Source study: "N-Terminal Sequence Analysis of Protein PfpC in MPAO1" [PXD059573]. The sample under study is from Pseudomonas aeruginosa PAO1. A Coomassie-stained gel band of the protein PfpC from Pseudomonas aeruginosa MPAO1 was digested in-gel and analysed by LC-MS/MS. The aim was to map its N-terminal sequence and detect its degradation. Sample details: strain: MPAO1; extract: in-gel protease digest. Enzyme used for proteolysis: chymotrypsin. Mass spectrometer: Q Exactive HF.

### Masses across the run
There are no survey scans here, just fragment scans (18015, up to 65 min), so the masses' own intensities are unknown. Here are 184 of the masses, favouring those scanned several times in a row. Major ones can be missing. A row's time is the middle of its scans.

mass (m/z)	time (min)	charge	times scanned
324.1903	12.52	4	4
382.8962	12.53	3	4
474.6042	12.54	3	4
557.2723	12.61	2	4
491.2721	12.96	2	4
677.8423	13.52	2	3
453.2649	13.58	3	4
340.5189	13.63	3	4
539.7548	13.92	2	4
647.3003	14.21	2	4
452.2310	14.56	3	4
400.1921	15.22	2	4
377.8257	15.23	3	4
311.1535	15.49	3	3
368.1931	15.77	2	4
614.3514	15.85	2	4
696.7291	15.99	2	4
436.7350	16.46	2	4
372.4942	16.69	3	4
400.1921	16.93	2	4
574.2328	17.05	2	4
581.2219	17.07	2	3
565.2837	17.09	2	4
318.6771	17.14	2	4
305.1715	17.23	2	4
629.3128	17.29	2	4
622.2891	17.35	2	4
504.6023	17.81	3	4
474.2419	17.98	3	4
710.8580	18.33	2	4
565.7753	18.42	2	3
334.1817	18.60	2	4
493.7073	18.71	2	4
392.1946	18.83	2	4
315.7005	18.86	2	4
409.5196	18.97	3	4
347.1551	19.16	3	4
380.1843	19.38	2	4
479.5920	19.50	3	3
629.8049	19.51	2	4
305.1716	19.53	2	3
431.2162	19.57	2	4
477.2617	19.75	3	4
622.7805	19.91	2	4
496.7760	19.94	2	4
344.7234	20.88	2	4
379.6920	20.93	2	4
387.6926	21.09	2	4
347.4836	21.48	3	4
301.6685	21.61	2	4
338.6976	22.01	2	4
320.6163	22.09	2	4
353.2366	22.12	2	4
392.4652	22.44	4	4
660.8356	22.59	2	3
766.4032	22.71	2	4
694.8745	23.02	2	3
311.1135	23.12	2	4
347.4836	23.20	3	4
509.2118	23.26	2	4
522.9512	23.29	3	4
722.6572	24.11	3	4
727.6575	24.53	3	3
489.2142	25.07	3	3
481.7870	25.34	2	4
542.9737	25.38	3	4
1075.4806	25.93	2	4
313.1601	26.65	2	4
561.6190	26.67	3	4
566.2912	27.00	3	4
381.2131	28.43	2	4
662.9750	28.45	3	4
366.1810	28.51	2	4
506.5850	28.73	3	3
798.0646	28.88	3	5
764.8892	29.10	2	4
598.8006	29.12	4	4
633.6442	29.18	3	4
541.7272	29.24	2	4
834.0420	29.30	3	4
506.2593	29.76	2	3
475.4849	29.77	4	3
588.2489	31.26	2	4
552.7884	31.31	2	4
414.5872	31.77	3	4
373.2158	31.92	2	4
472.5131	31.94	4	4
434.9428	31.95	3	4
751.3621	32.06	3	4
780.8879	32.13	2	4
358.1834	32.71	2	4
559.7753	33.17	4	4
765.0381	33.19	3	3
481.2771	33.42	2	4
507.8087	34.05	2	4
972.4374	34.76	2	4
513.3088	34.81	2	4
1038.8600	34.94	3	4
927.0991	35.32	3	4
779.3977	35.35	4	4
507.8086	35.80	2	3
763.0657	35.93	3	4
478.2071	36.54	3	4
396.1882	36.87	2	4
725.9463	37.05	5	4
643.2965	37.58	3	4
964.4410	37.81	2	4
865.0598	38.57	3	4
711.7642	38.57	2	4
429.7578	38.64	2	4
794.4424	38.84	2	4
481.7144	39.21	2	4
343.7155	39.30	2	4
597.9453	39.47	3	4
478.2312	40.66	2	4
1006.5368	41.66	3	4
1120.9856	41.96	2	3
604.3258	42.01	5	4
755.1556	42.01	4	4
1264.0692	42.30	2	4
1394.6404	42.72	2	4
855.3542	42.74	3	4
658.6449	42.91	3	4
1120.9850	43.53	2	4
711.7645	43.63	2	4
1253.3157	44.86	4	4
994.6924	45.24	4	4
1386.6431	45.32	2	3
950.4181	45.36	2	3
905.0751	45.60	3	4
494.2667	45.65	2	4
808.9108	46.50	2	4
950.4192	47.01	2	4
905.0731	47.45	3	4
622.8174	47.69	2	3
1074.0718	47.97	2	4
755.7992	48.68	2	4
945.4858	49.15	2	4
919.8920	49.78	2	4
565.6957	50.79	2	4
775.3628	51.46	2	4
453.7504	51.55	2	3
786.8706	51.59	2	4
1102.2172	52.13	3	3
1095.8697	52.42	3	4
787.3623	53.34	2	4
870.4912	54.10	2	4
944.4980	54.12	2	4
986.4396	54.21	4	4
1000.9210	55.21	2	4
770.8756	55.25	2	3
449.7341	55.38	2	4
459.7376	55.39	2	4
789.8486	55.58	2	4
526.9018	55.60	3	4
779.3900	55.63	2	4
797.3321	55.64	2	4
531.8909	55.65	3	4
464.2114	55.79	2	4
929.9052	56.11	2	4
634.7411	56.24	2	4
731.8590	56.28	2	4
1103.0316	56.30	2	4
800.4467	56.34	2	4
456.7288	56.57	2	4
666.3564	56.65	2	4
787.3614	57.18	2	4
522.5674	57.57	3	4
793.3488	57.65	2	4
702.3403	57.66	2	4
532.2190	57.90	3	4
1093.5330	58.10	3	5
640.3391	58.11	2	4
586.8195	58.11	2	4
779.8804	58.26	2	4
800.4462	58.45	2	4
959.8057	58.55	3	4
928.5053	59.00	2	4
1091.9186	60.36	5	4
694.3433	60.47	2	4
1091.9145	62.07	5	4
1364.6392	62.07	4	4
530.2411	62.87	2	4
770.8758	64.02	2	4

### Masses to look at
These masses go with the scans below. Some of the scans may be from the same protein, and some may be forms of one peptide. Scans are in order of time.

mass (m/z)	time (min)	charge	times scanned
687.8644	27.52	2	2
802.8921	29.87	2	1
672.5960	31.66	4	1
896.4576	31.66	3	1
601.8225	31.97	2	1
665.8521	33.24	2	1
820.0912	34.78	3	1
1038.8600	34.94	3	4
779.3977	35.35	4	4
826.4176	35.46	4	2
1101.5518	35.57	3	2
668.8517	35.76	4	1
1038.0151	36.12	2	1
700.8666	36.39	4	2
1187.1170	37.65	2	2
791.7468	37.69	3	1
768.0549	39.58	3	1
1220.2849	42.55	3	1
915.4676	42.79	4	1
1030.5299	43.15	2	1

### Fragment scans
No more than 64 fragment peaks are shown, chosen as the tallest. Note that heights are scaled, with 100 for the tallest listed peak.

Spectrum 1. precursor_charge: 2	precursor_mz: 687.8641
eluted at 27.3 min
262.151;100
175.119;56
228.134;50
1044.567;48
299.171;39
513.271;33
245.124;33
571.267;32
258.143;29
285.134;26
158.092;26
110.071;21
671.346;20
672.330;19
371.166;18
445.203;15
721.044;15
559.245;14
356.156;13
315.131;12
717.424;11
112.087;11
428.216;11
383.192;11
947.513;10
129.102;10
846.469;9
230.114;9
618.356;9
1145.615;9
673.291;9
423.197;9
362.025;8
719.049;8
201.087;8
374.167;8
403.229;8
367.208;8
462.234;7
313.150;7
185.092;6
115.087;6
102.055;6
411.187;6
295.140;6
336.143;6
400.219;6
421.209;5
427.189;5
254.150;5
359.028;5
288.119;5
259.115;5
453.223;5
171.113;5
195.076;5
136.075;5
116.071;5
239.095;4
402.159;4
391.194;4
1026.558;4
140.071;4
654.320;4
Matches:
1) QTTPTEVTQITR (secure)
Peak labels:
102.055 → imm E
112.087 → imm R-NH3
158.092 → y1-NH3
175.119 → y1
230.114 → b2
313.150 → b3-H2O
400.219 → a4
411.187 → b4-NH3
428.216 → b4
618.356 → y5
717.424 → y6
846.469 → y7
947.513 → y8
1026.558 → y9-H2O
1044.567 → y9
1145.615 → y10

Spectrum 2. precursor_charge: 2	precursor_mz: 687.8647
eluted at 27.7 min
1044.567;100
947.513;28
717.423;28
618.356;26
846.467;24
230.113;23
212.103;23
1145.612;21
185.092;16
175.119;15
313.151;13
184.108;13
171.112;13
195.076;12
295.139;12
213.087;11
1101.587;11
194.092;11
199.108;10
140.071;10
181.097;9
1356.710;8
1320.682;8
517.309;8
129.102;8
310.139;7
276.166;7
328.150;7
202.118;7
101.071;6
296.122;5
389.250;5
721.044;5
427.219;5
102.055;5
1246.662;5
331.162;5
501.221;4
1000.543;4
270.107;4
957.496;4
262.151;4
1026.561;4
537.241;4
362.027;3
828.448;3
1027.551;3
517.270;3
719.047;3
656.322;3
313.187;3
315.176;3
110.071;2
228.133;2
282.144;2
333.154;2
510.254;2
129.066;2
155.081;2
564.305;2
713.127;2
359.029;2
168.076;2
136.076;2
Same precursor as scan 1 and at about the same time. Shared peaks include scan 1's b2, y1, y5, y6, y7, y8, y9 and y10.
Matches:
1) QTTPTEVTQITR (secure)
Peak labels:
101.071 → a1
102.055 → imm E
171.112 → TP-CO internal
175.119 → y1
181.097 → TP-H2O internal
199.108 → TP internal
202.118 → a2
212.103 → b2-H2O
213.087 → b2-NH3
230.113 → b2
276.166 → y2
310.139 → PTE-H2O internal
313.151 → b3-H2O
328.150 → PTE internal
331.162 → b3
389.250 → y3
427.219 → PTEV internal
517.309 → y4
564.305 → y10-H2O²⁺
618.356 → y5
656.322 → PTEVTQ internal
717.423 → y6
828.448 → y7-H2O
846.467 → y7
947.513 → y8
1026.561 → y9-H2O
1044.567 → y9
1145.612 → y10
1246.662 → y11

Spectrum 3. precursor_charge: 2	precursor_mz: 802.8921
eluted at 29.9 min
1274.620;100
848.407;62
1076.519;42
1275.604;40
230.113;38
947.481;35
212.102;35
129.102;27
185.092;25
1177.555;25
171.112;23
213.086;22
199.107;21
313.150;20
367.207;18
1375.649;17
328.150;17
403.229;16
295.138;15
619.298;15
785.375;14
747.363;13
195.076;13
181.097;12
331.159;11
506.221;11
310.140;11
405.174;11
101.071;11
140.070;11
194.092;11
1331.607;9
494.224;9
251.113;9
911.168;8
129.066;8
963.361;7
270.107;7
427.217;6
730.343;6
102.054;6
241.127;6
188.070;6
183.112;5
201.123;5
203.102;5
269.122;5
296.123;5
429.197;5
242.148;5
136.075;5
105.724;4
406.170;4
Against scan 2, this peptide measures about 230.05 Da heavier. The peaks in common include that scan's b2 and b3. Moved by the same mass: scan 2's y1 to 405.174 (y3 here), y2 to 506.221 (y4 here), y3 to 619.298 (y5 here), y4 to 747.363 (y6 here), y5 to 848.407 (y7 here).
Matches:
1) QTTPTEVTQITRDD (secure)
Peak labels:
101.071 → a1
102.054 → imm E
171.112 → TP-CO internal
181.097 → TP-H2O internal
183.112 → VT-H2O internal
185.092 → TT-H2O internal
199.107 → TP internal
201.123 → VT internal
203.102 → TT internal
212.102 → b2-H2O
213.086 → b2-NH3
230.113 → b2
242.148 → QI internal
310.140 → PTE-H2O internal
313.150 → b3-H2O
328.150 → PTE internal
331.159 → b3
405.174 → y3
427.217 → PTEV internal
429.197 → TPTE internal
506.221 → y4
619.298 → y5
730.343 → y6-NH3
747.363 → y6
848.407 → y7
947.481 → y8
1076.519 → y9
1177.555 → y10
1274.620 → y11
1375.649 → y12

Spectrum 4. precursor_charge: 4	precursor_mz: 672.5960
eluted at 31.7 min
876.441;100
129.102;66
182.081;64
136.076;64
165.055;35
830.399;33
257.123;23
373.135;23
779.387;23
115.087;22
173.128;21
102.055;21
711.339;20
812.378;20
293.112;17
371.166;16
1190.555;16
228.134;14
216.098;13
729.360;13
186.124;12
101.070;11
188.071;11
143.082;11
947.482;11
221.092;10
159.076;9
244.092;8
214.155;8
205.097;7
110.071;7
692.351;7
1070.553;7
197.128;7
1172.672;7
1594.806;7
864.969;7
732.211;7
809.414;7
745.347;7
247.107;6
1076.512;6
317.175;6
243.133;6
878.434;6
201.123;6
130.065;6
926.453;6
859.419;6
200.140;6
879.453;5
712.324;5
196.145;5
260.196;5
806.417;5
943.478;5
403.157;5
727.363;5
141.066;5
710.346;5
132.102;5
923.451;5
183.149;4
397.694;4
Matches:
1) QITRDDTIAGQLGKNEAPSSRTSEL (probable)
Peak labels:
101.070 → a1
102.055 → imm E
132.102 → y1
214.155 → a2
243.133 → y2-H2O
257.123 → AGQ internal
692.351 → y6
711.339 → b6-H2O
712.324 → b6-NH3
729.360 → b6
779.387 → y7
806.417 → b15²⁺
812.378 → b7-H2O
830.399 → b7
859.419 → y8-NH3
876.441 → y8
926.453 → b8-NH3
943.478 → b8
947.482 → y9
1076.512 → y10
1190.555 → y11
1594.806 → b15-NH3

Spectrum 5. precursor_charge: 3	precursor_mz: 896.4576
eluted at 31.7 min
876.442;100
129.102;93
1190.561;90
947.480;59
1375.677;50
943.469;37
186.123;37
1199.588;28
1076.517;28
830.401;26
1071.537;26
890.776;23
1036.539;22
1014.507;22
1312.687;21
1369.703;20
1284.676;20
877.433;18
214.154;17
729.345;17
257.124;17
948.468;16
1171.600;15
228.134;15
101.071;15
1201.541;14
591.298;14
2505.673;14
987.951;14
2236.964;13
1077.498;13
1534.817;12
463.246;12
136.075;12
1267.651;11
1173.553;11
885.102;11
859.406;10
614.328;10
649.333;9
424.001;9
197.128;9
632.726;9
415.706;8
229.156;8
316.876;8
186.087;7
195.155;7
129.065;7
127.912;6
Same neutral mass as scan 4, in a different charge state and at about the same time. The peaks in common include scan 4's b6, b7, b8, y8, y9, y10 and y11.
Matches:
1) QITRDDTIAGQLGKNEAPSSRTSEL (secure)
Peak labels:
101.071 → a1
129.065 → AG internal
186.087 → GQ internal
186.123 → GK internal
214.154 → a2
257.124 → AGQ internal
415.706 → b7²⁺
463.246 → b8-H2O²⁺
591.298 → b11-H2O²⁺
614.328 → b5
729.345 → b6
830.401 → b7
859.406 → y8-NH3
876.442 → y8
890.776 → precursor-NH3³⁺
943.469 → b8
947.480 → y9
1014.507 → b9
1071.537 → b10
1076.517 → y10
1171.600 → a11
1173.553 → y11-NH3
1190.561 → y11
1199.588 → b11
1312.687 → b12
1369.703 → b13
1375.677 → y13

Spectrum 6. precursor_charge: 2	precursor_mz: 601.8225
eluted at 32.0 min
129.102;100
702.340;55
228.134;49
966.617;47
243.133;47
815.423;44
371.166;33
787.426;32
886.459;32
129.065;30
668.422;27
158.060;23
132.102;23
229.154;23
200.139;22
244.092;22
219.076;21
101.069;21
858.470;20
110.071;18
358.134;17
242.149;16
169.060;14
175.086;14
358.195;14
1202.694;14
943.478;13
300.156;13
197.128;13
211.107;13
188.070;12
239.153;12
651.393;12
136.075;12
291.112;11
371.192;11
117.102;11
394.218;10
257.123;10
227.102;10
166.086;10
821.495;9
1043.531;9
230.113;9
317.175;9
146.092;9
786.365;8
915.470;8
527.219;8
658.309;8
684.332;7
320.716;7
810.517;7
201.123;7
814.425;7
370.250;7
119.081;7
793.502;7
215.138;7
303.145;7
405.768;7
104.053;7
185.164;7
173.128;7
Matches:
1) ITRDDTIAGQL (secure)
Peak labels:
101.069 → imm Q
132.102 → y1
197.128 → b2-H2O
215.138 → b2
242.149 → y2-H2O
243.133 → y2-NH3
257.123 → AGQ internal
300.156 → y3-NH3
371.192 → y4-NH3
684.332 → b6-H2O
702.340 → b6
787.426 → a7
815.423 → b7
858.470 → a8
886.459 → b8
943.478 → b9

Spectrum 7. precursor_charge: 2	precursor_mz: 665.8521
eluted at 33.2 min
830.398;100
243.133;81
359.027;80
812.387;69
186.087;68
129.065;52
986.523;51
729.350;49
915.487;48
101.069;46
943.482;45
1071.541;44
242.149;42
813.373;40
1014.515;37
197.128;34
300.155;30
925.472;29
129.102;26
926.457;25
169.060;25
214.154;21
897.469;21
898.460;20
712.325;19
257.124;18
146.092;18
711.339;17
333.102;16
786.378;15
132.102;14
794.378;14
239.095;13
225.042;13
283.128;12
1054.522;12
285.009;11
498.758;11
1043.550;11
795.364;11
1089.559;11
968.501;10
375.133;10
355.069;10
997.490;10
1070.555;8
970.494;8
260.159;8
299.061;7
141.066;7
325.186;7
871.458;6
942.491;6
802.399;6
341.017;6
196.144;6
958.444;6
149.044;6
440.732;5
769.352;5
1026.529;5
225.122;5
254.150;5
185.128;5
Compared with scan 6, this peptide measures about 128.06 Da heavier. Shared peaks include that scan's y1. Moved by the same mass: that scan's b6 to 830.398 (b7 here), b7 to 943.482 (b8 here), b8 to 1014.515 (b9 here), b9 to 1071.541 (b10 here).
Matches:
1) QITRDDTIAGQL (secure)
Peak labels:
129.065 → AG internal
132.102 → y1
185.128 → IA internal
186.087 → GQ internal
214.154 → a2
225.122 → b2-NH3
242.149 → b2
243.133 → y2-NH3
257.124 → AGQ internal
260.159 → y2
300.155 → y3-NH3
325.186 → b3-H2O
498.758 → b9-H2O²⁺
711.339 → b6-H2O
712.325 → b6-NH3
729.350 → b6
802.399 → a7
812.387 → b7-H2O
813.373 → b7-NH3
830.398 → b7
915.487 → a8
925.472 → b8-H2O
926.457 → b8-NH3
943.482 → b8
970.494 → y9-H2O
986.523 → a9
997.490 → b9-NH3
1014.515 → b9
1043.550 → a10
1054.522 → b10-NH3
1071.541 → b10
1089.559 → y10

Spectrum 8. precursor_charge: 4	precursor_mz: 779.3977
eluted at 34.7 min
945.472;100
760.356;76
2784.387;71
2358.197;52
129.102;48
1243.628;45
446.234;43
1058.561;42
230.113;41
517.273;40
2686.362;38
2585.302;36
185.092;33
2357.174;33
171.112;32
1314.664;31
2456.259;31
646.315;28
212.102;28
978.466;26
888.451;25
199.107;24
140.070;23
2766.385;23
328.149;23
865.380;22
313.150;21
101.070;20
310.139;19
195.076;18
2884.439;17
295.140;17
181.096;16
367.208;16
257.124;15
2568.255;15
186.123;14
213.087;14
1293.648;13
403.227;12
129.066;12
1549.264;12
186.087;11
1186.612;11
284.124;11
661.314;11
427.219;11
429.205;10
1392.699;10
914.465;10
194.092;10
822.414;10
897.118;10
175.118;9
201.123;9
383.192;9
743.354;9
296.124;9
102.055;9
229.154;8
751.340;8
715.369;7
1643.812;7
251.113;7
Compared with scan 3, the neutral mass is about 1509.79 Da heavier. Shared peaks include scan 3's b2. Shifted by that mass: that scan's y7 to 2358.197 (y22 here), y11 to 2784.387 (y26 here).
Matches:
1) QTTPTEVTQITRDDTIAGQLGKNEAPSSR (secure)
Peak labels:
101.070 → a1
102.055 → imm E
129.066 → AG internal
171.112 → LG internal
175.118 → y1
181.096 → TP-H2O internal
185.092 → PS internal
186.087 → GQ internal
186.123 → GK internal
199.107 → TP internal
201.123 → VT internal
212.102 → b2-H2O
213.087 → b2-NH3
230.113 → b2
257.124 → AGQ internal
310.139 → PTE-H2O internal
313.150 → b3-H2O
328.149 → PTE internal
427.219 → PTEV internal
429.205 → y4-NH3
446.234 → y4
517.273 → y5
646.315 → y6
760.356 → y7
822.414 → y16²⁺
888.451 → y8
945.472 → y9
1058.561 → y10
1186.612 → y11
1243.628 → y12
1293.648 → y24²⁺
1314.664 → y13
1392.699 → y26²⁺
1643.812 → y16
2358.197 → y22
2568.255 → y24-H2O
2766.385 → b26
2784.387 → y26

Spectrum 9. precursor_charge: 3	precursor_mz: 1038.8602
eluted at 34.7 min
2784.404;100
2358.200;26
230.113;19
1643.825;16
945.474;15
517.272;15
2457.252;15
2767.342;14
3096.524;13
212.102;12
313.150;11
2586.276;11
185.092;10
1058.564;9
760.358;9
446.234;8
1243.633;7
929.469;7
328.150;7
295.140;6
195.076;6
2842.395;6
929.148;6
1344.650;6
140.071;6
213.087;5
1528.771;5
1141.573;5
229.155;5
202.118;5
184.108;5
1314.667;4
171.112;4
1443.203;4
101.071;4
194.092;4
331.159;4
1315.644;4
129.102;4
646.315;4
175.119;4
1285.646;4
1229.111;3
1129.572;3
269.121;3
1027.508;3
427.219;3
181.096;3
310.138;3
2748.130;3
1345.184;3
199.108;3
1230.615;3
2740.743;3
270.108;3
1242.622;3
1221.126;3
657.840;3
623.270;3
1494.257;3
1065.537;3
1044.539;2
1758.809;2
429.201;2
The same neutral mass as scan 8, at another charge and at about the same time. Shared peaks include scan 8's y7, y9, y10, y12, y13, y16, y22 and y26.
Matches:
1) QTTPTEVTQITRDDTIAGQLGKNEAPSSR (secure)
Peak labels:
101.071 → a1
171.112 → LG internal
175.119 → y1
181.096 → TP-H2O internal
185.092 → PS internal
199.108 → TP internal
202.118 → a2
212.102 → b2-H2O
213.087 → b2-NH3
230.113 → b2
310.138 → PTE-H2O internal
313.150 → b3-H2O
328.150 → PTE internal
331.159 → b3
427.219 → PTEV internal
429.201 → y4-NH3
446.234 → y4
517.272 → y5
646.315 → y6
657.840 → y13²⁺
760.358 → y7
945.474 → y9
1058.564 → y10
1243.633 → y12
1314.667 → y13
1643.825 → y16
2358.200 → y22
2457.252 → y23
2586.276 → y24
2767.342 → y26-NH3
2784.404 → y26

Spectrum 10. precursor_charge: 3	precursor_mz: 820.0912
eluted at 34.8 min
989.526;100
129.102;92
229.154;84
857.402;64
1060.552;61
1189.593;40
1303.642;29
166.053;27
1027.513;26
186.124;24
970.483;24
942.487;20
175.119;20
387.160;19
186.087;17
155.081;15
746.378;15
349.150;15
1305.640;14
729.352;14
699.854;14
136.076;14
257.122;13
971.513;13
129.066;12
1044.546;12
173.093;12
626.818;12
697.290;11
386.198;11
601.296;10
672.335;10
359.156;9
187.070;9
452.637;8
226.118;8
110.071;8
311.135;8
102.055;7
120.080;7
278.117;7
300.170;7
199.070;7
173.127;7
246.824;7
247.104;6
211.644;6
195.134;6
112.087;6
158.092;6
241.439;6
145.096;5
Matches:
1) RDDTIAGQLGKNEAPSSRTSELL (secure)
Peak labels:
102.055 → imm E
112.087 → imm R-NH3
129.066 → AG internal
158.092 → GQ-CO internal
186.087 → GQ internal
186.124 → GK internal
257.122 → AGQ internal
387.160 → b3
601.296 → b5
626.818 → b12-NH3²⁺
672.335 → b6
699.854 → b13²⁺
729.352 → b7
857.402 → b8
970.483 → b9
971.513 → y9-H2O
989.526 → y9
1027.513 → b10
1060.552 → y10
1189.593 → y11
1303.642 → y12

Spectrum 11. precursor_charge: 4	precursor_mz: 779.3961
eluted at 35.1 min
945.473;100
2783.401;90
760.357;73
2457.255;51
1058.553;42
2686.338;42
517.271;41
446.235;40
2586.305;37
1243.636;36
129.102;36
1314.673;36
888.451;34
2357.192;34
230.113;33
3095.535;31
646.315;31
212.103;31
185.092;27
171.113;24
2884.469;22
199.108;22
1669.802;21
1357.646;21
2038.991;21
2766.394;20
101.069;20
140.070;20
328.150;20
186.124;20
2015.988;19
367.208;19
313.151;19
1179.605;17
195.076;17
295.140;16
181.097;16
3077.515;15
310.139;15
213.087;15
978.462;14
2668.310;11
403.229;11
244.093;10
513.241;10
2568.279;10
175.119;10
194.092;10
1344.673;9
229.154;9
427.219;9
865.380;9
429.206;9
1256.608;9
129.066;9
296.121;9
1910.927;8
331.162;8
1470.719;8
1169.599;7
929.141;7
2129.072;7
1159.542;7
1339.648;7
The same neutral mass as scan 9, at another charge and at about the same time. The peaks in common include that scan's y6, y7, y9, y10, y12, y13, y23 and y24.
Matches:
1) QTTPTEVTQITRDDTIAGQLGKNEAPSSR (secure)
Peak labels:
129.066 → AG internal
171.113 → LG internal
175.119 → y1
181.097 → TP-H2O internal
185.092 → PS internal
186.124 → GK internal
199.108 → TP internal
212.103 → b2-H2O
213.087 → b2-NH3
230.113 → b2
244.093 → NE internal
310.139 → PTE-H2O internal
313.151 → b3-H2O
328.150 → PTE internal
331.162 → b3
427.219 → PTEV internal
429.206 → y4-NH3
446.235 → y4
517.271 → y5
646.315 → y6
760.357 → y7
888.451 → y8
945.473 → y9
1058.553 → y10
1169.599 → y11-NH3
1179.605 → y22²⁺
1243.636 → y12
1314.673 → y13
1470.719 → b28²⁺
1669.802 → b15-H2O
1910.927 → b18-H2O
2015.988 → y19
2038.991 → b19-H2O
2129.072 → y20
2457.255 → y23
2568.279 → y24-H2O
2586.305 → y24
2766.394 → b26

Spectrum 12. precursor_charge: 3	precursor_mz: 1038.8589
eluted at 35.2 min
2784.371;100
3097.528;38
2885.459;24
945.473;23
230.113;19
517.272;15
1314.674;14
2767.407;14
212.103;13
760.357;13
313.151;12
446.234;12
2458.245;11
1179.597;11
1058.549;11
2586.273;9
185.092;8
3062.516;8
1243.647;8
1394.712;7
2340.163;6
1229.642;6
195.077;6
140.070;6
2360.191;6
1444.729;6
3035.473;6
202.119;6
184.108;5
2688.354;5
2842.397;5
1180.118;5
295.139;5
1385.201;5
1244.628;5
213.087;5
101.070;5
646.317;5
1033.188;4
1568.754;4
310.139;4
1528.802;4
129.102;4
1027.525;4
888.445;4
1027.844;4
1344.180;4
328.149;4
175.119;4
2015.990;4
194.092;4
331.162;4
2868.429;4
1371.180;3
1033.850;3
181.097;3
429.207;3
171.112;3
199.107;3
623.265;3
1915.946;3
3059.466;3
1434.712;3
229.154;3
The same neutral mass as scan 11, at another charge and at about the same time. Shared peaks include that scan's y8, y9, y10, y12, y13, y19, y22²⁺ and y24.
Matches:
1) QTTPTEVTQITRDDTIAGQLGKNEAPSSR (secure)
Peak labels:
101.070 → a1
171.112 → LG internal
175.119 → y1
181.097 → TP-H2O internal
185.092 → PS internal
199.107 → TP internal
202.119 → a2
212.103 → b2-H2O
213.087 → b2-NH3
230.113 → b2
310.139 → PTE-H2O internal
313.151 → b3-H2O
328.149 → PTE internal
331.162 → b3
429.207 → y4-NH3
446.234 → y4
517.272 → y5
646.317 → y6
760.357 → y7
888.445 → y8
945.473 → y9
1033.188 → precursor-NH3³⁺
1058.549 → y10
1179.597 → y22²⁺
1243.647 → y12
1314.674 → y13
1344.180 → y25²⁺
1434.712 → y27-NH3²⁺
1528.802 → y15
1568.754 → b14-H2O
2015.990 → y19
2340.163 → y22-H2O
2586.273 → y24
2767.407 → y26-NH3
2784.371 → y26
2868.429 → y27-NH3
2885.459 → y27

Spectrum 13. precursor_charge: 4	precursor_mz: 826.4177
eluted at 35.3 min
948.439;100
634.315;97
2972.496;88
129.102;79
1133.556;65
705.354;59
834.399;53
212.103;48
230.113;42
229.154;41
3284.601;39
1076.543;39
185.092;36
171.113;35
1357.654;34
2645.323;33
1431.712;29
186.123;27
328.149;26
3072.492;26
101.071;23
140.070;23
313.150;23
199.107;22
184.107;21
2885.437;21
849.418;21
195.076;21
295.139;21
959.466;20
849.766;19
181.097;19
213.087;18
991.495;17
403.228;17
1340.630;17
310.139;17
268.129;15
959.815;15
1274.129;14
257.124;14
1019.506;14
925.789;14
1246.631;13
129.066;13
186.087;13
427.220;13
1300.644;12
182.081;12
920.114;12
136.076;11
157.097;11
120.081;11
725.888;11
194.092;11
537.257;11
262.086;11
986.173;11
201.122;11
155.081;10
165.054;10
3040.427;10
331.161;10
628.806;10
Against scan 8, this peptide measures about 188.08 Da heavier. Shared peaks include scan 8's b2. Moved by the same mass: scan 8's y4 to 634.315 (y6 here), y5 to 705.354 (y7 here), y6 to 834.399 (y8 here), y7 to 948.439 (y9 here), y8 to 1076.543 (y10 here).
Matches:
1) QTTPTEVTQITRDDTIAGQLGKNEAPSSRTS (probable)
Peak labels:
101.071 → a1
129.066 → AG internal
157.097 → PS-CO internal
171.113 → LG internal
181.097 → TP-H2O internal
185.092 → PS internal
186.087 → GQ internal
186.123 → GK internal
199.107 → TP internal
201.122 → VT internal
212.103 → b2-H2O
213.087 → b2-NH3
230.113 → b2
257.124 → AGQ internal
310.139 → PTE-H2O internal
313.150 → b3-H2O
328.149 → PTE internal
331.161 → b3
427.220 → PTEV internal
537.257 → y5
634.315 → y6
705.354 → y7
834.399 → y8
849.418 → y24³⁺
948.439 → y9
991.495 → y28³⁺
1076.543 → y10
1133.556 → y11
1246.631 → y12
1357.654 → y13-NH3
1431.712 → y14
2645.323 → y25
2972.496 → y28

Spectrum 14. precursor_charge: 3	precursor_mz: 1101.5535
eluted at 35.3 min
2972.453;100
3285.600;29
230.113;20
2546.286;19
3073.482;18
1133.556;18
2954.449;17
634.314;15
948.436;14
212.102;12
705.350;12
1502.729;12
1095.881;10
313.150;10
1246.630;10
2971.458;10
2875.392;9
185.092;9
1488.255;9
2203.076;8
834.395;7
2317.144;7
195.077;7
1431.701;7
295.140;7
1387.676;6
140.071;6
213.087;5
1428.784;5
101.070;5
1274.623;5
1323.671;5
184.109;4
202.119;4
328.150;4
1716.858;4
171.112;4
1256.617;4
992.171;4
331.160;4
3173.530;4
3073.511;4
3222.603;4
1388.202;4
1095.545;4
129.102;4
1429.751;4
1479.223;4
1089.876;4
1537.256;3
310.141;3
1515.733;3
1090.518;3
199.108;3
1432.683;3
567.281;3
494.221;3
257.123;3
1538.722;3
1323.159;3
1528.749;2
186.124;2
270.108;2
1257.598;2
Same neutral mass as scan 13, in a different charge state and at about the same time. Shared peaks include scan 13's y6, y7, y8, y9, y11, y12, y14 and y28.
Matches:
1) QTTPTEVTQITRDDTIAGQLGKNEAPSSRTS (secure)
Peak labels:
101.070 → a1
171.112 → LG internal
185.092 → PS internal
186.124 → GK internal
199.108 → TP internal
202.119 → a2
212.102 → b2-H2O
213.087 → b2-NH3
230.113 → b2
257.123 → AGQ internal
313.150 → b3-H2O
328.150 → PTE internal
331.160 → b3
567.281 → y11²⁺
634.314 → y6
705.350 → y7
834.395 → y8
948.436 → y9
1095.545 → precursor-H2O³⁺
1095.881 → precursor-NH3³⁺
1133.556 → y11
1246.630 → y12
1323.159 → y25²⁺
1323.671 → y25²⁺+i
1387.676 → y26²⁺
1431.701 → y14
1502.729 → y15
1528.749 → y29-NH3²⁺
1537.256 → y29²⁺
1716.858 → y17
2317.144 → y22
2546.286 → y24
2875.392 → y27
2954.449 → y28-H2O
2972.453 → y28
3073.511 → y29

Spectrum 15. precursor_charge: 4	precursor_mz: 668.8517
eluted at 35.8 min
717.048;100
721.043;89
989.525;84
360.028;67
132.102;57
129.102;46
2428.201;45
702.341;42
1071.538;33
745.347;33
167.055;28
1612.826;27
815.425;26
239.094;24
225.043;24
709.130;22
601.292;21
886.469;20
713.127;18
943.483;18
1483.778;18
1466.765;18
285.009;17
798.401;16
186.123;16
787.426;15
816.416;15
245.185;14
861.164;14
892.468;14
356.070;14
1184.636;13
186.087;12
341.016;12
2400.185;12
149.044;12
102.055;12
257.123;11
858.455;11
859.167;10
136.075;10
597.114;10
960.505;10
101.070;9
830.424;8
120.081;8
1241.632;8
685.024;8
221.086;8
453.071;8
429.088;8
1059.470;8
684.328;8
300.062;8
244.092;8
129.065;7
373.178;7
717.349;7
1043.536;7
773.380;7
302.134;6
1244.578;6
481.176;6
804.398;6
Relative to scan 10, the neutral mass is about 214.13 Da heavier. Recurring here: that scan's y9. Shifted by that mass: scan 10's b3 to 601.292 (b5 here), b5 to 815.425 (b7 here), b6 to 886.469 (b8 here), b7 to 943.483 (b9 here), b8 to 1071.538 (b10 here).
Matches:
1) ITRDDTIAGQLGKNEAPSSRTSELL (secure)
Peak labels:
101.070 → imm Q
102.055 → imm E
129.065 → AG internal
132.102 → y1
186.087 → GQ internal
186.123 → b3²⁺
244.092 → NE internal
245.185 → y2
257.123 → AGQ internal
601.292 → b5
684.328 → b6-H2O
702.341 → b6
787.426 → y7-H2O
798.401 → b7-NH3
815.425 → b7
886.469 → b8
892.468 → y8
943.483 → b9
989.525 → y9
1043.536 → y10-NH3
1071.538 → b10
1466.765 → b14-NH3
1483.778 → b14
1612.826 → b15
2428.201 → b23

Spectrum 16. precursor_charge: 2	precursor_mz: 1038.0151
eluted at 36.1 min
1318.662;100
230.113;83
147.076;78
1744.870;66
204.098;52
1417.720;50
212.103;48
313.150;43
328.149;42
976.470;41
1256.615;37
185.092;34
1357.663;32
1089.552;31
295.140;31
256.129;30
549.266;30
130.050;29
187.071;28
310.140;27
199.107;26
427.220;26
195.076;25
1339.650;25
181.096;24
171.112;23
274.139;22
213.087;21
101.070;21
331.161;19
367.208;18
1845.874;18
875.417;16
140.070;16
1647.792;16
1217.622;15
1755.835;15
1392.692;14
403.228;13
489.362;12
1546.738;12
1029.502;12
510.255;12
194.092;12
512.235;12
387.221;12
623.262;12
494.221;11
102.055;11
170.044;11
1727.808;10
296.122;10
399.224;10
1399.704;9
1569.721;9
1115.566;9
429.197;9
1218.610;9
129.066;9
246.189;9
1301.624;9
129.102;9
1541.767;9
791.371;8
Relative to scan 3, the neutral mass is about 470.25 Da heavier. Recurring here: that scan's b2 and b3. Moved by the same mass: that scan's y3 to 875.417 (y8 here), y4 to 976.470 (y9 here), y5 to 1089.552 (y10 here), y7 to 1318.662 (y12 here), y8 to 1417.720 (y13 here).
Matches:
1) QTTPTEVTQITRDDTIAGQ (probable)
2) TQTPTEVTQITRDDTIAGQ (outside chance)
The peaks leave doubt about the order of one residue pair.
Peak labels (top candidate):
101.070 → a1
102.055 → imm E
129.066 → y1-H2O
130.050 → y1-NH3
147.076 → y1
171.112 → TP-CO internal
181.096 → TP-H2O internal
187.071 → y2-NH3
199.107 → TP internal
204.098 → y2
212.103 → b2-H2O
213.087 → b2-NH3
230.113 → b2
310.140 → PTE-H2O internal
313.150 → b3-H2O
328.149 → PTE internal
331.161 → b3
427.220 → PTEV internal
429.197 → TPTE internal
512.235 → b5-NH3
875.417 → y8
976.470 → y9
1029.502 → precursor-NH3²⁺
1089.552 → y10
1301.624 → y12-NH3
1318.662 → y12
1399.704 → y13-H2O
1417.720 → y13
1744.870 → y16

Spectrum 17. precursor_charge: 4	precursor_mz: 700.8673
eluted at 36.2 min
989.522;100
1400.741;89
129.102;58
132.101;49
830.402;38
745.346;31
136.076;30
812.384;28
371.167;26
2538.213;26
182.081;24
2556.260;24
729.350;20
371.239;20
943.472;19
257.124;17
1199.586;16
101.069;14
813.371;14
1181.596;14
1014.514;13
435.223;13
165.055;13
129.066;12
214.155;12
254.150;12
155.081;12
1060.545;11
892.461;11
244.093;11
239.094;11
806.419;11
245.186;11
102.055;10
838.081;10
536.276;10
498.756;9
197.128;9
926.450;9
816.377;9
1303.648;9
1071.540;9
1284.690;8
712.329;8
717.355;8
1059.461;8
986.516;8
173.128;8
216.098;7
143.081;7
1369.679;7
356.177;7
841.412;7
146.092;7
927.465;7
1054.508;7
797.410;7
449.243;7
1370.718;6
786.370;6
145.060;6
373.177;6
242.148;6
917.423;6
Compared with scan 4, this peptide measures about 113.09 Da heavier. The peaks in common include that scan's b6, b7, b8, b15²⁺ and y1. Moved by the same mass: that scan's y7 to 892.461 (y8 here), y8 to 989.522 (y9 here), y9 to 1060.545 (y10 here), y11 to 1303.648 (y12 here).
Matches:
1) QITRDDTIAGQLGKNEAPSSRTSELL (secure)
Peak labels:
102.055 → imm E
129.066 → AG internal
132.101 → y1
214.155 → a2
216.098 → NE-CO internal
242.148 → b2
244.093 → NE internal
245.186 → y2
257.124 → AGQ internal
356.177 → b6-H2O²⁺
371.239 → ITR internal
498.756 → b9-H2O²⁺
536.276 → b10²⁺
712.329 → b6-NH3
729.350 → b6
797.410 → b15-H2O²⁺
806.419 → b15²⁺
812.384 → b7-H2O
813.371 → b7-NH3
830.402 → b7
892.461 → y8
926.450 → b8-NH3
943.472 → b8
986.516 → a9
989.522 → y9
1014.514 → b9
1054.508 → b10-NH3
1060.545 → y10
1071.540 → b10
1181.596 → b11-H2O
1199.586 → b11
1303.648 → y12
2538.213 → b24-H2O
2556.260 → b24

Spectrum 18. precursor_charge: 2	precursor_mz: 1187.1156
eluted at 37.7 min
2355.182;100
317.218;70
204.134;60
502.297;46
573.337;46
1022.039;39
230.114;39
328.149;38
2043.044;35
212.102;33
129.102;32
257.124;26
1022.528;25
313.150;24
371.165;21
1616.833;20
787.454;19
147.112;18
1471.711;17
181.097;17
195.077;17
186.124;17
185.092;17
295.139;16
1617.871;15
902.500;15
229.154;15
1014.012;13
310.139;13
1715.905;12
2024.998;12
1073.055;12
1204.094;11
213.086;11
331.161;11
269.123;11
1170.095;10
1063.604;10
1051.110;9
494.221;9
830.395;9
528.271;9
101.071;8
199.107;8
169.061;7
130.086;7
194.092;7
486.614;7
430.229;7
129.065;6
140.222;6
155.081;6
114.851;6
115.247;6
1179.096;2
Compared with scan 16, the neutral mass is about 298.20 Da heavier. Recurring here: that scan's b2 and b3. Moved by the same mass: scan 16's y2 to 502.297 (y5 here), y12 to 1616.833 (y15 here), y13 to 1715.905 (y16 here), y16 to 2043.044 (y19 here).
Matches:
1) QTTPTEVTQITRDDTIAGQLGK (secure)
Peak labels:
101.071 → a1
129.065 → AG internal
129.102 → y1-H2O
130.086 → y1-NH3
147.112 → y1
181.097 → TP-H2O internal
186.124 → y2-H2O
199.107 → TP internal
204.134 → y2
212.102 → b2-H2O
213.086 → b2-NH3
230.114 → b2
257.124 → AGQ internal
310.139 → PTE-H2O internal
313.150 → b3-H2O
317.218 → y3
328.149 → PTE internal
331.161 → b3
502.297 → y5
573.337 → y6
787.454 → y8
902.500 → y9
1022.039 → y19²⁺
1471.711 → b13
1616.833 → y15
1715.905 → y16
2043.044 → y19

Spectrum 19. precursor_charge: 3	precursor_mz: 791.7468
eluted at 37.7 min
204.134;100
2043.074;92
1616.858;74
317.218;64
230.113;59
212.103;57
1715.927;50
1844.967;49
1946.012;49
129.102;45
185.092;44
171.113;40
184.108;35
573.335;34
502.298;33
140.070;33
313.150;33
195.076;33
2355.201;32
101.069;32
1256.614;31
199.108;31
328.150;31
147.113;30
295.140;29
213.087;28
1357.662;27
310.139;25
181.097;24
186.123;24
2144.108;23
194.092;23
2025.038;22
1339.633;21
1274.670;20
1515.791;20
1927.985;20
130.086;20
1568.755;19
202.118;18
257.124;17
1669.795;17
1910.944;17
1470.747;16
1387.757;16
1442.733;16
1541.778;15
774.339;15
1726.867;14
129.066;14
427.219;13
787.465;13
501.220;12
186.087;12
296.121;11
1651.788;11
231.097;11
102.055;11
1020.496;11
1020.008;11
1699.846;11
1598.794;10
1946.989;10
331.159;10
The same neutral mass as scan 18, in a different charge state and at about the same time. Shared peaks include scan 18's y2, y3, y5, y6, y8, y15, y16 and y19.
Matches:
1) QTTPTEVTQITRDDTIAGQLGK (secure)
Peak labels:
102.055 → imm E
129.066 → AG internal
129.102 → y1-H2O
130.086 → y1-NH3
147.113 → y1
171.113 → LG internal
181.097 → TP-H2O internal
186.087 → GQ internal
186.123 → y2-H2O
199.108 → TP internal
202.118 → a2
204.134 → y2
212.103 → b2-H2O
213.087 → b2-NH3
230.113 → b2
231.097 → TE internal
257.124 → AGQ internal
310.139 → PTE-H2O internal
313.150 → b3-H2O
317.218 → y3
328.150 → PTE internal
331.159 → b3
427.219 → PTEV internal
502.298 → y5
573.335 → y6
787.465 → y8
1020.008 → b19-H2O²⁺
1020.496 → b19-NH3²⁺
1274.670 → y12
1387.757 → y13
1568.755 → b14-H2O
1616.858 → y15
1669.795 → b15-H2O
1715.927 → y16
1844.967 → y17
1910.944 → b18-H2O
1946.012 → y18
2043.074 → y19
2144.108 → y20

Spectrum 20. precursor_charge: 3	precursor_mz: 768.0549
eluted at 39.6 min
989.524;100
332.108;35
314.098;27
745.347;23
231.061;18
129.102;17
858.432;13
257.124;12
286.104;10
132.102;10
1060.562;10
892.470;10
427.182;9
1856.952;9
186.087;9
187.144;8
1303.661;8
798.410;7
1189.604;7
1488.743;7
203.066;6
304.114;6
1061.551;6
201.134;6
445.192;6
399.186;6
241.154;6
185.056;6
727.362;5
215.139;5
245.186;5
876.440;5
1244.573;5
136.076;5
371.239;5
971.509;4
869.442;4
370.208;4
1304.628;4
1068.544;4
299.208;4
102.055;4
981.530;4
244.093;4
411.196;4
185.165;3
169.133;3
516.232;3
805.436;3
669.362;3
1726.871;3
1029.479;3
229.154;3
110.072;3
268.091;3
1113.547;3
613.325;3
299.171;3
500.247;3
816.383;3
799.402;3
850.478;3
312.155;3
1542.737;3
Relative to scan 10, this peptide measures about 156.11 Da lighter. Recurring here: scan 10's y9, y10, y11 and y12. Shifted by that mass: that scan's b5 to 445.192 (b4 here), b6 to 516.232 (b5 here).
Matches:
1) DDTIAGQLGKNEAPSSRTSELL (secure)
Peak labels:
102.055 → imm E
132.102 → y1
186.087 → GQ internal
187.144 → TI-CO internal
203.066 → a2
215.139 → TI internal
231.061 → b2
244.093 → NE internal
245.186 → y2
257.124 → AGQ internal
299.171 → GQL internal
299.208 → LGK internal
304.114 → a3
314.098 → b3-H2O
332.108 → b3
370.208 → IAGQ internal
427.182 → b4-H2O
445.192 → b4
516.232 → b5
805.436 → y7
892.470 → y8
971.509 → y9-H2O
989.524 → y9
1029.479 → b20²⁺
1060.562 → y10
1113.547 → b11
1189.604 → y11
1303.661 → y12

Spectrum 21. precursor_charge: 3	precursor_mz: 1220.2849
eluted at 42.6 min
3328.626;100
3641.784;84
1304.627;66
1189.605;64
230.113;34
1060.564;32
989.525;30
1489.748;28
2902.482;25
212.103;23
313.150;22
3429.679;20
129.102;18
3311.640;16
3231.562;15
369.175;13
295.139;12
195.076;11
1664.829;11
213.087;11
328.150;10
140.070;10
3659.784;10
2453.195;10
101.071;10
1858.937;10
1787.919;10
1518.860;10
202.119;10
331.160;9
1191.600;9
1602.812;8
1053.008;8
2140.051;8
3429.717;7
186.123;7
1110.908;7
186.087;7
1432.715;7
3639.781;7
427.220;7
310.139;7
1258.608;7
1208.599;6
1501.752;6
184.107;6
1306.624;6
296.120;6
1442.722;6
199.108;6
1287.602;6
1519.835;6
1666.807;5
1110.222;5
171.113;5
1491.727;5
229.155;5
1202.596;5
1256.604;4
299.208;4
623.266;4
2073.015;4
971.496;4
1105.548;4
Compared with scan 13, the neutral mass is about 356.19 Da heavier. Recurring here: scan 13's b2 and b3. Shifted by that mass: that scan's y9 to 1304.627 (y12 here), y10 to 1432.715 (y13 here), y11 to 1489.748 (y14 here), y12 to 1602.812 (y15 here), y14 to 1787.919 (y17 here).
Matches:
1) QTTPTEVTQITRDDTIAGQLGKN[+0.9840]EAPSSRTSELL (probable)
Peak labels:
101.071 → a1
171.113 → LG internal
186.087 → GQ internal
186.123 → GK internal
199.108 → TP internal
202.119 → a2
212.103 → b2-H2O
213.087 → b2-NH3
230.113 → b2
299.208 → LGK internal
310.139 → PTE-H2O internal
313.150 → b3-H2O
328.150 → PTE internal
331.160 → b3
427.220 → PTEV internal
989.525 → y9
1060.564 → y10
1105.548 → b21-NH3²⁺
1189.605 → y11
1287.602 → y12-NH3
1304.627 → y12
1432.715 → y13
1442.722 → y27-H2O²⁺
1489.748 → y14
1602.812 → y15
1664.829 → y31²⁺
1787.919 → y17
1858.937 → y18
2453.195 → b23-NH3
2902.482 → y27
3311.640 → y31-NH3
3328.626 → y31
3429.717 → y32

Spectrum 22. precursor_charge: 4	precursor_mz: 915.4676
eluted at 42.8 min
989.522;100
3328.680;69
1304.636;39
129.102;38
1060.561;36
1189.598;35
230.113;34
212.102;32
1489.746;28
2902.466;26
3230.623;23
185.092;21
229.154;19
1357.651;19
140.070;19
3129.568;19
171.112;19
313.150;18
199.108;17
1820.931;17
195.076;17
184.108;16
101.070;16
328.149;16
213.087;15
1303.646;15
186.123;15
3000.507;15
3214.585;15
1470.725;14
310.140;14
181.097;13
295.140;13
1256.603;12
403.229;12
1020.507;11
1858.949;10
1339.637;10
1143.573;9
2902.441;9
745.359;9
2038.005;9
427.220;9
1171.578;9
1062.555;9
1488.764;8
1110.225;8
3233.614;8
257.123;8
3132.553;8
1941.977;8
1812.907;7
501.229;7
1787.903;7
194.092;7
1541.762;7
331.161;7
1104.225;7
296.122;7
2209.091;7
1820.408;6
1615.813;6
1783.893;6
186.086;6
Matches:
1) QTTPTEVTQITRDDTIAGQLGKN[+0.9840]EAPSSRTSELL (uncertain)
2) QTTPTEVTQITRDDTIAGQ[+0.9840]LGKNEAPSSRTSELL (outside chance)
The peaks do not settle the modification site.
Peak labels (top candidate):
101.070 → a1
171.112 → LG internal
181.097 → TP-H2O internal
185.092 → PS internal
186.086 → GQ internal
186.123 → GK internal
199.108 → TP internal
212.102 → b2-H2O
213.087 → b2-NH3
230.113 → b2
257.123 → AGQ internal
310.140 → PTE-H2O internal
313.150 → b3-H2O
328.149 → PTE internal
331.161 → b3
403.229 → y7²⁺
427.220 → PTEV internal
989.522 → y9
1020.507 → b19-NH3²⁺
1060.561 → y10
1110.225 → y31³⁺
1171.578 → y11-H2O
1189.598 → y11
1304.636 → y12
1489.746 → y14
1787.903 → y17
1858.949 → y18
2209.091 → b21-H2O
2902.466 → y27
3214.585 → y30-NH3
3328.680 → y31

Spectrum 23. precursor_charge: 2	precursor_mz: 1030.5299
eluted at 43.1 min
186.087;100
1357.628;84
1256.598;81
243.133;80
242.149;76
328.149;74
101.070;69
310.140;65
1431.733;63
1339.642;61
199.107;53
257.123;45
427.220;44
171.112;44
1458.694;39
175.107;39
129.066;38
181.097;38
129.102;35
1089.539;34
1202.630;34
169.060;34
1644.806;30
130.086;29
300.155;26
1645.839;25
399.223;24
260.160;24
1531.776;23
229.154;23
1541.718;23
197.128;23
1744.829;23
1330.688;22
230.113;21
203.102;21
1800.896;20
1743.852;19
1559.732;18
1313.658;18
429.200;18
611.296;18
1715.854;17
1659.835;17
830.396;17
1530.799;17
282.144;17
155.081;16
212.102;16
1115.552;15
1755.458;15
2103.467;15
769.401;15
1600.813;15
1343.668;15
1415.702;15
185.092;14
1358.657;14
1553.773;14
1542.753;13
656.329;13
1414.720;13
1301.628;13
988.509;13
Compared with scan 7, the neutral mass is about 729.36 Da heavier. Shared peaks include that scan's y2 and y10. Moved by the same mass: that scan's b6 to 1458.694 (b13 here), b7 to 1559.732 (b14 here), b9 to 1743.852 (b16 here), b10 to 1800.896 (b17 here).
Matches:
1) TTPTEVTQITRDDTIAGQL (secure)
Peak labels:
101.070 → imm Q
175.107 → a2
185.092 → b2-H2O
203.102 → b2
242.149 → y2-H2O
243.133 → y2-NH3
257.123 → AGQ internal
260.160 → y2
282.144 → b3-H2O
300.155 → b3
310.140 → PTE-H2O internal
328.149 → PTE internal
611.296 → b6-H2O
988.509 → y9
1089.539 → y10
1202.630 → y11
1313.658 → y12-NH3
1330.688 → y12
1343.668 → b12
1414.720 → y13-NH3
1431.733 → y13
1458.694 → b13
1530.799 → y14
1541.718 → b14-H2O
1542.753 → b14-NH3
1559.732 → b14
1659.835 → y15
1743.852 → b16
1800.896 → b17

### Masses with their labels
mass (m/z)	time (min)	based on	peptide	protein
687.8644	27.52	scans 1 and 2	QTTPTEVTQITR	Putative 2C-like protein phosphatase (C6JW52)
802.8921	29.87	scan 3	QTTPTEVTQITRDD	Putative 2C-like protein phosphatase (C6JW52)
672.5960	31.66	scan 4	QITRDDTIAGQLGKNEAPSSRTSEL	Putative 2C-like protein phosphatase (C6JW52)
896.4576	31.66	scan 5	QITRDDTIAGQLGKNEAPSSRTSEL	Putative 2C-like protein phosphatase (C6JW52)
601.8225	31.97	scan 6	ITRDDTIAGQL	Putative 2C-like protein phosphatase (C6JW52)
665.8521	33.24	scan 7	QITRDDTIAGQL	Putative 2C-like protein phosphatase (C6JW52)
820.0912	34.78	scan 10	RDDTIAGQLGKNEAPSSRTSELL	Putative 2C-like protein phosphatase (C6JW52)
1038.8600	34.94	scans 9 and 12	QTTPTEVTQITRDDTIAGQLGKNEAPSSR	Putative 2C-like protein phosphatase (C6JW52)
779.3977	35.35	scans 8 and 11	QTTPTEVTQITRDDTIAGQLGKNEAPSSR	Putative 2C-like protein phosphatase (C6JW52)
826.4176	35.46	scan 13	QTTPTEVTQITRDDTIAGQLGKNEAPSSRTS	Putative 2C-like protein phosphatase (C6JW52)
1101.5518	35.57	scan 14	QTTPTEVTQITRDDTIAGQLGKNEAPSSRTS	Putative 2C-like protein phosphatase (C6JW52)
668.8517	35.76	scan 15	ITRDDTIAGQLGKNEAPSSRTSELL	Putative 2C-like protein phosphatase (C6JW52)
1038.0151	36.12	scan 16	QTTPTEVTQITRDDTIAGQ	Putative 2C-like protein phosphatase (C6JW52)
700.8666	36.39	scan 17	QITRDDTIAGQLGKNEAPSSRTSELL	Putative 2C-like protein phosphatase (C6JW52)
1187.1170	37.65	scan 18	QTTPTEVTQITRDDTIAGQLGK	Putative 2C-like protein phosphatase (C6JW52)
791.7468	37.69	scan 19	QTTPTEVTQITRDDTIAGQLGK	Putative 2C-like protein phosphatase (C6JW52)
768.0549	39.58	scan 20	DDTIAGQLGKNEAPSSRTSELL	Putative 2C-like protein phosphatase (C6JW52)
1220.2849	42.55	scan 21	QTTPTEVTQITRDDTIAGQLGKN[+0.9840]EAPSSRTSELL	Putative 2C-like protein phosphatase (C6JW52)
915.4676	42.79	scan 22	QTTPTEVTQITRDDTIAGQLGKN[+0.9840]EAPSSRTSELL (only a guess)	Putative 2C-like protein phosphatase (C6JW52), if the peptide is right
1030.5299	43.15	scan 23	TTPTEVTQITRDDTIAGQL	Putative 2C-like protein phosphatase (C6JW52)

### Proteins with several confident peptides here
- Scans 1, 2, 3, 4, 5, 6, 7, 8, 9, 10, 11, 12, 13, 14, 15, 16, 17, 18, 19, 20, 21 and 23: 15 peptides of Putative 2C-like protein phosphatase (PA4673.14, C6JW52). These scans cover residues 155-188 of its 365 residues. Scan 22 may belong here too.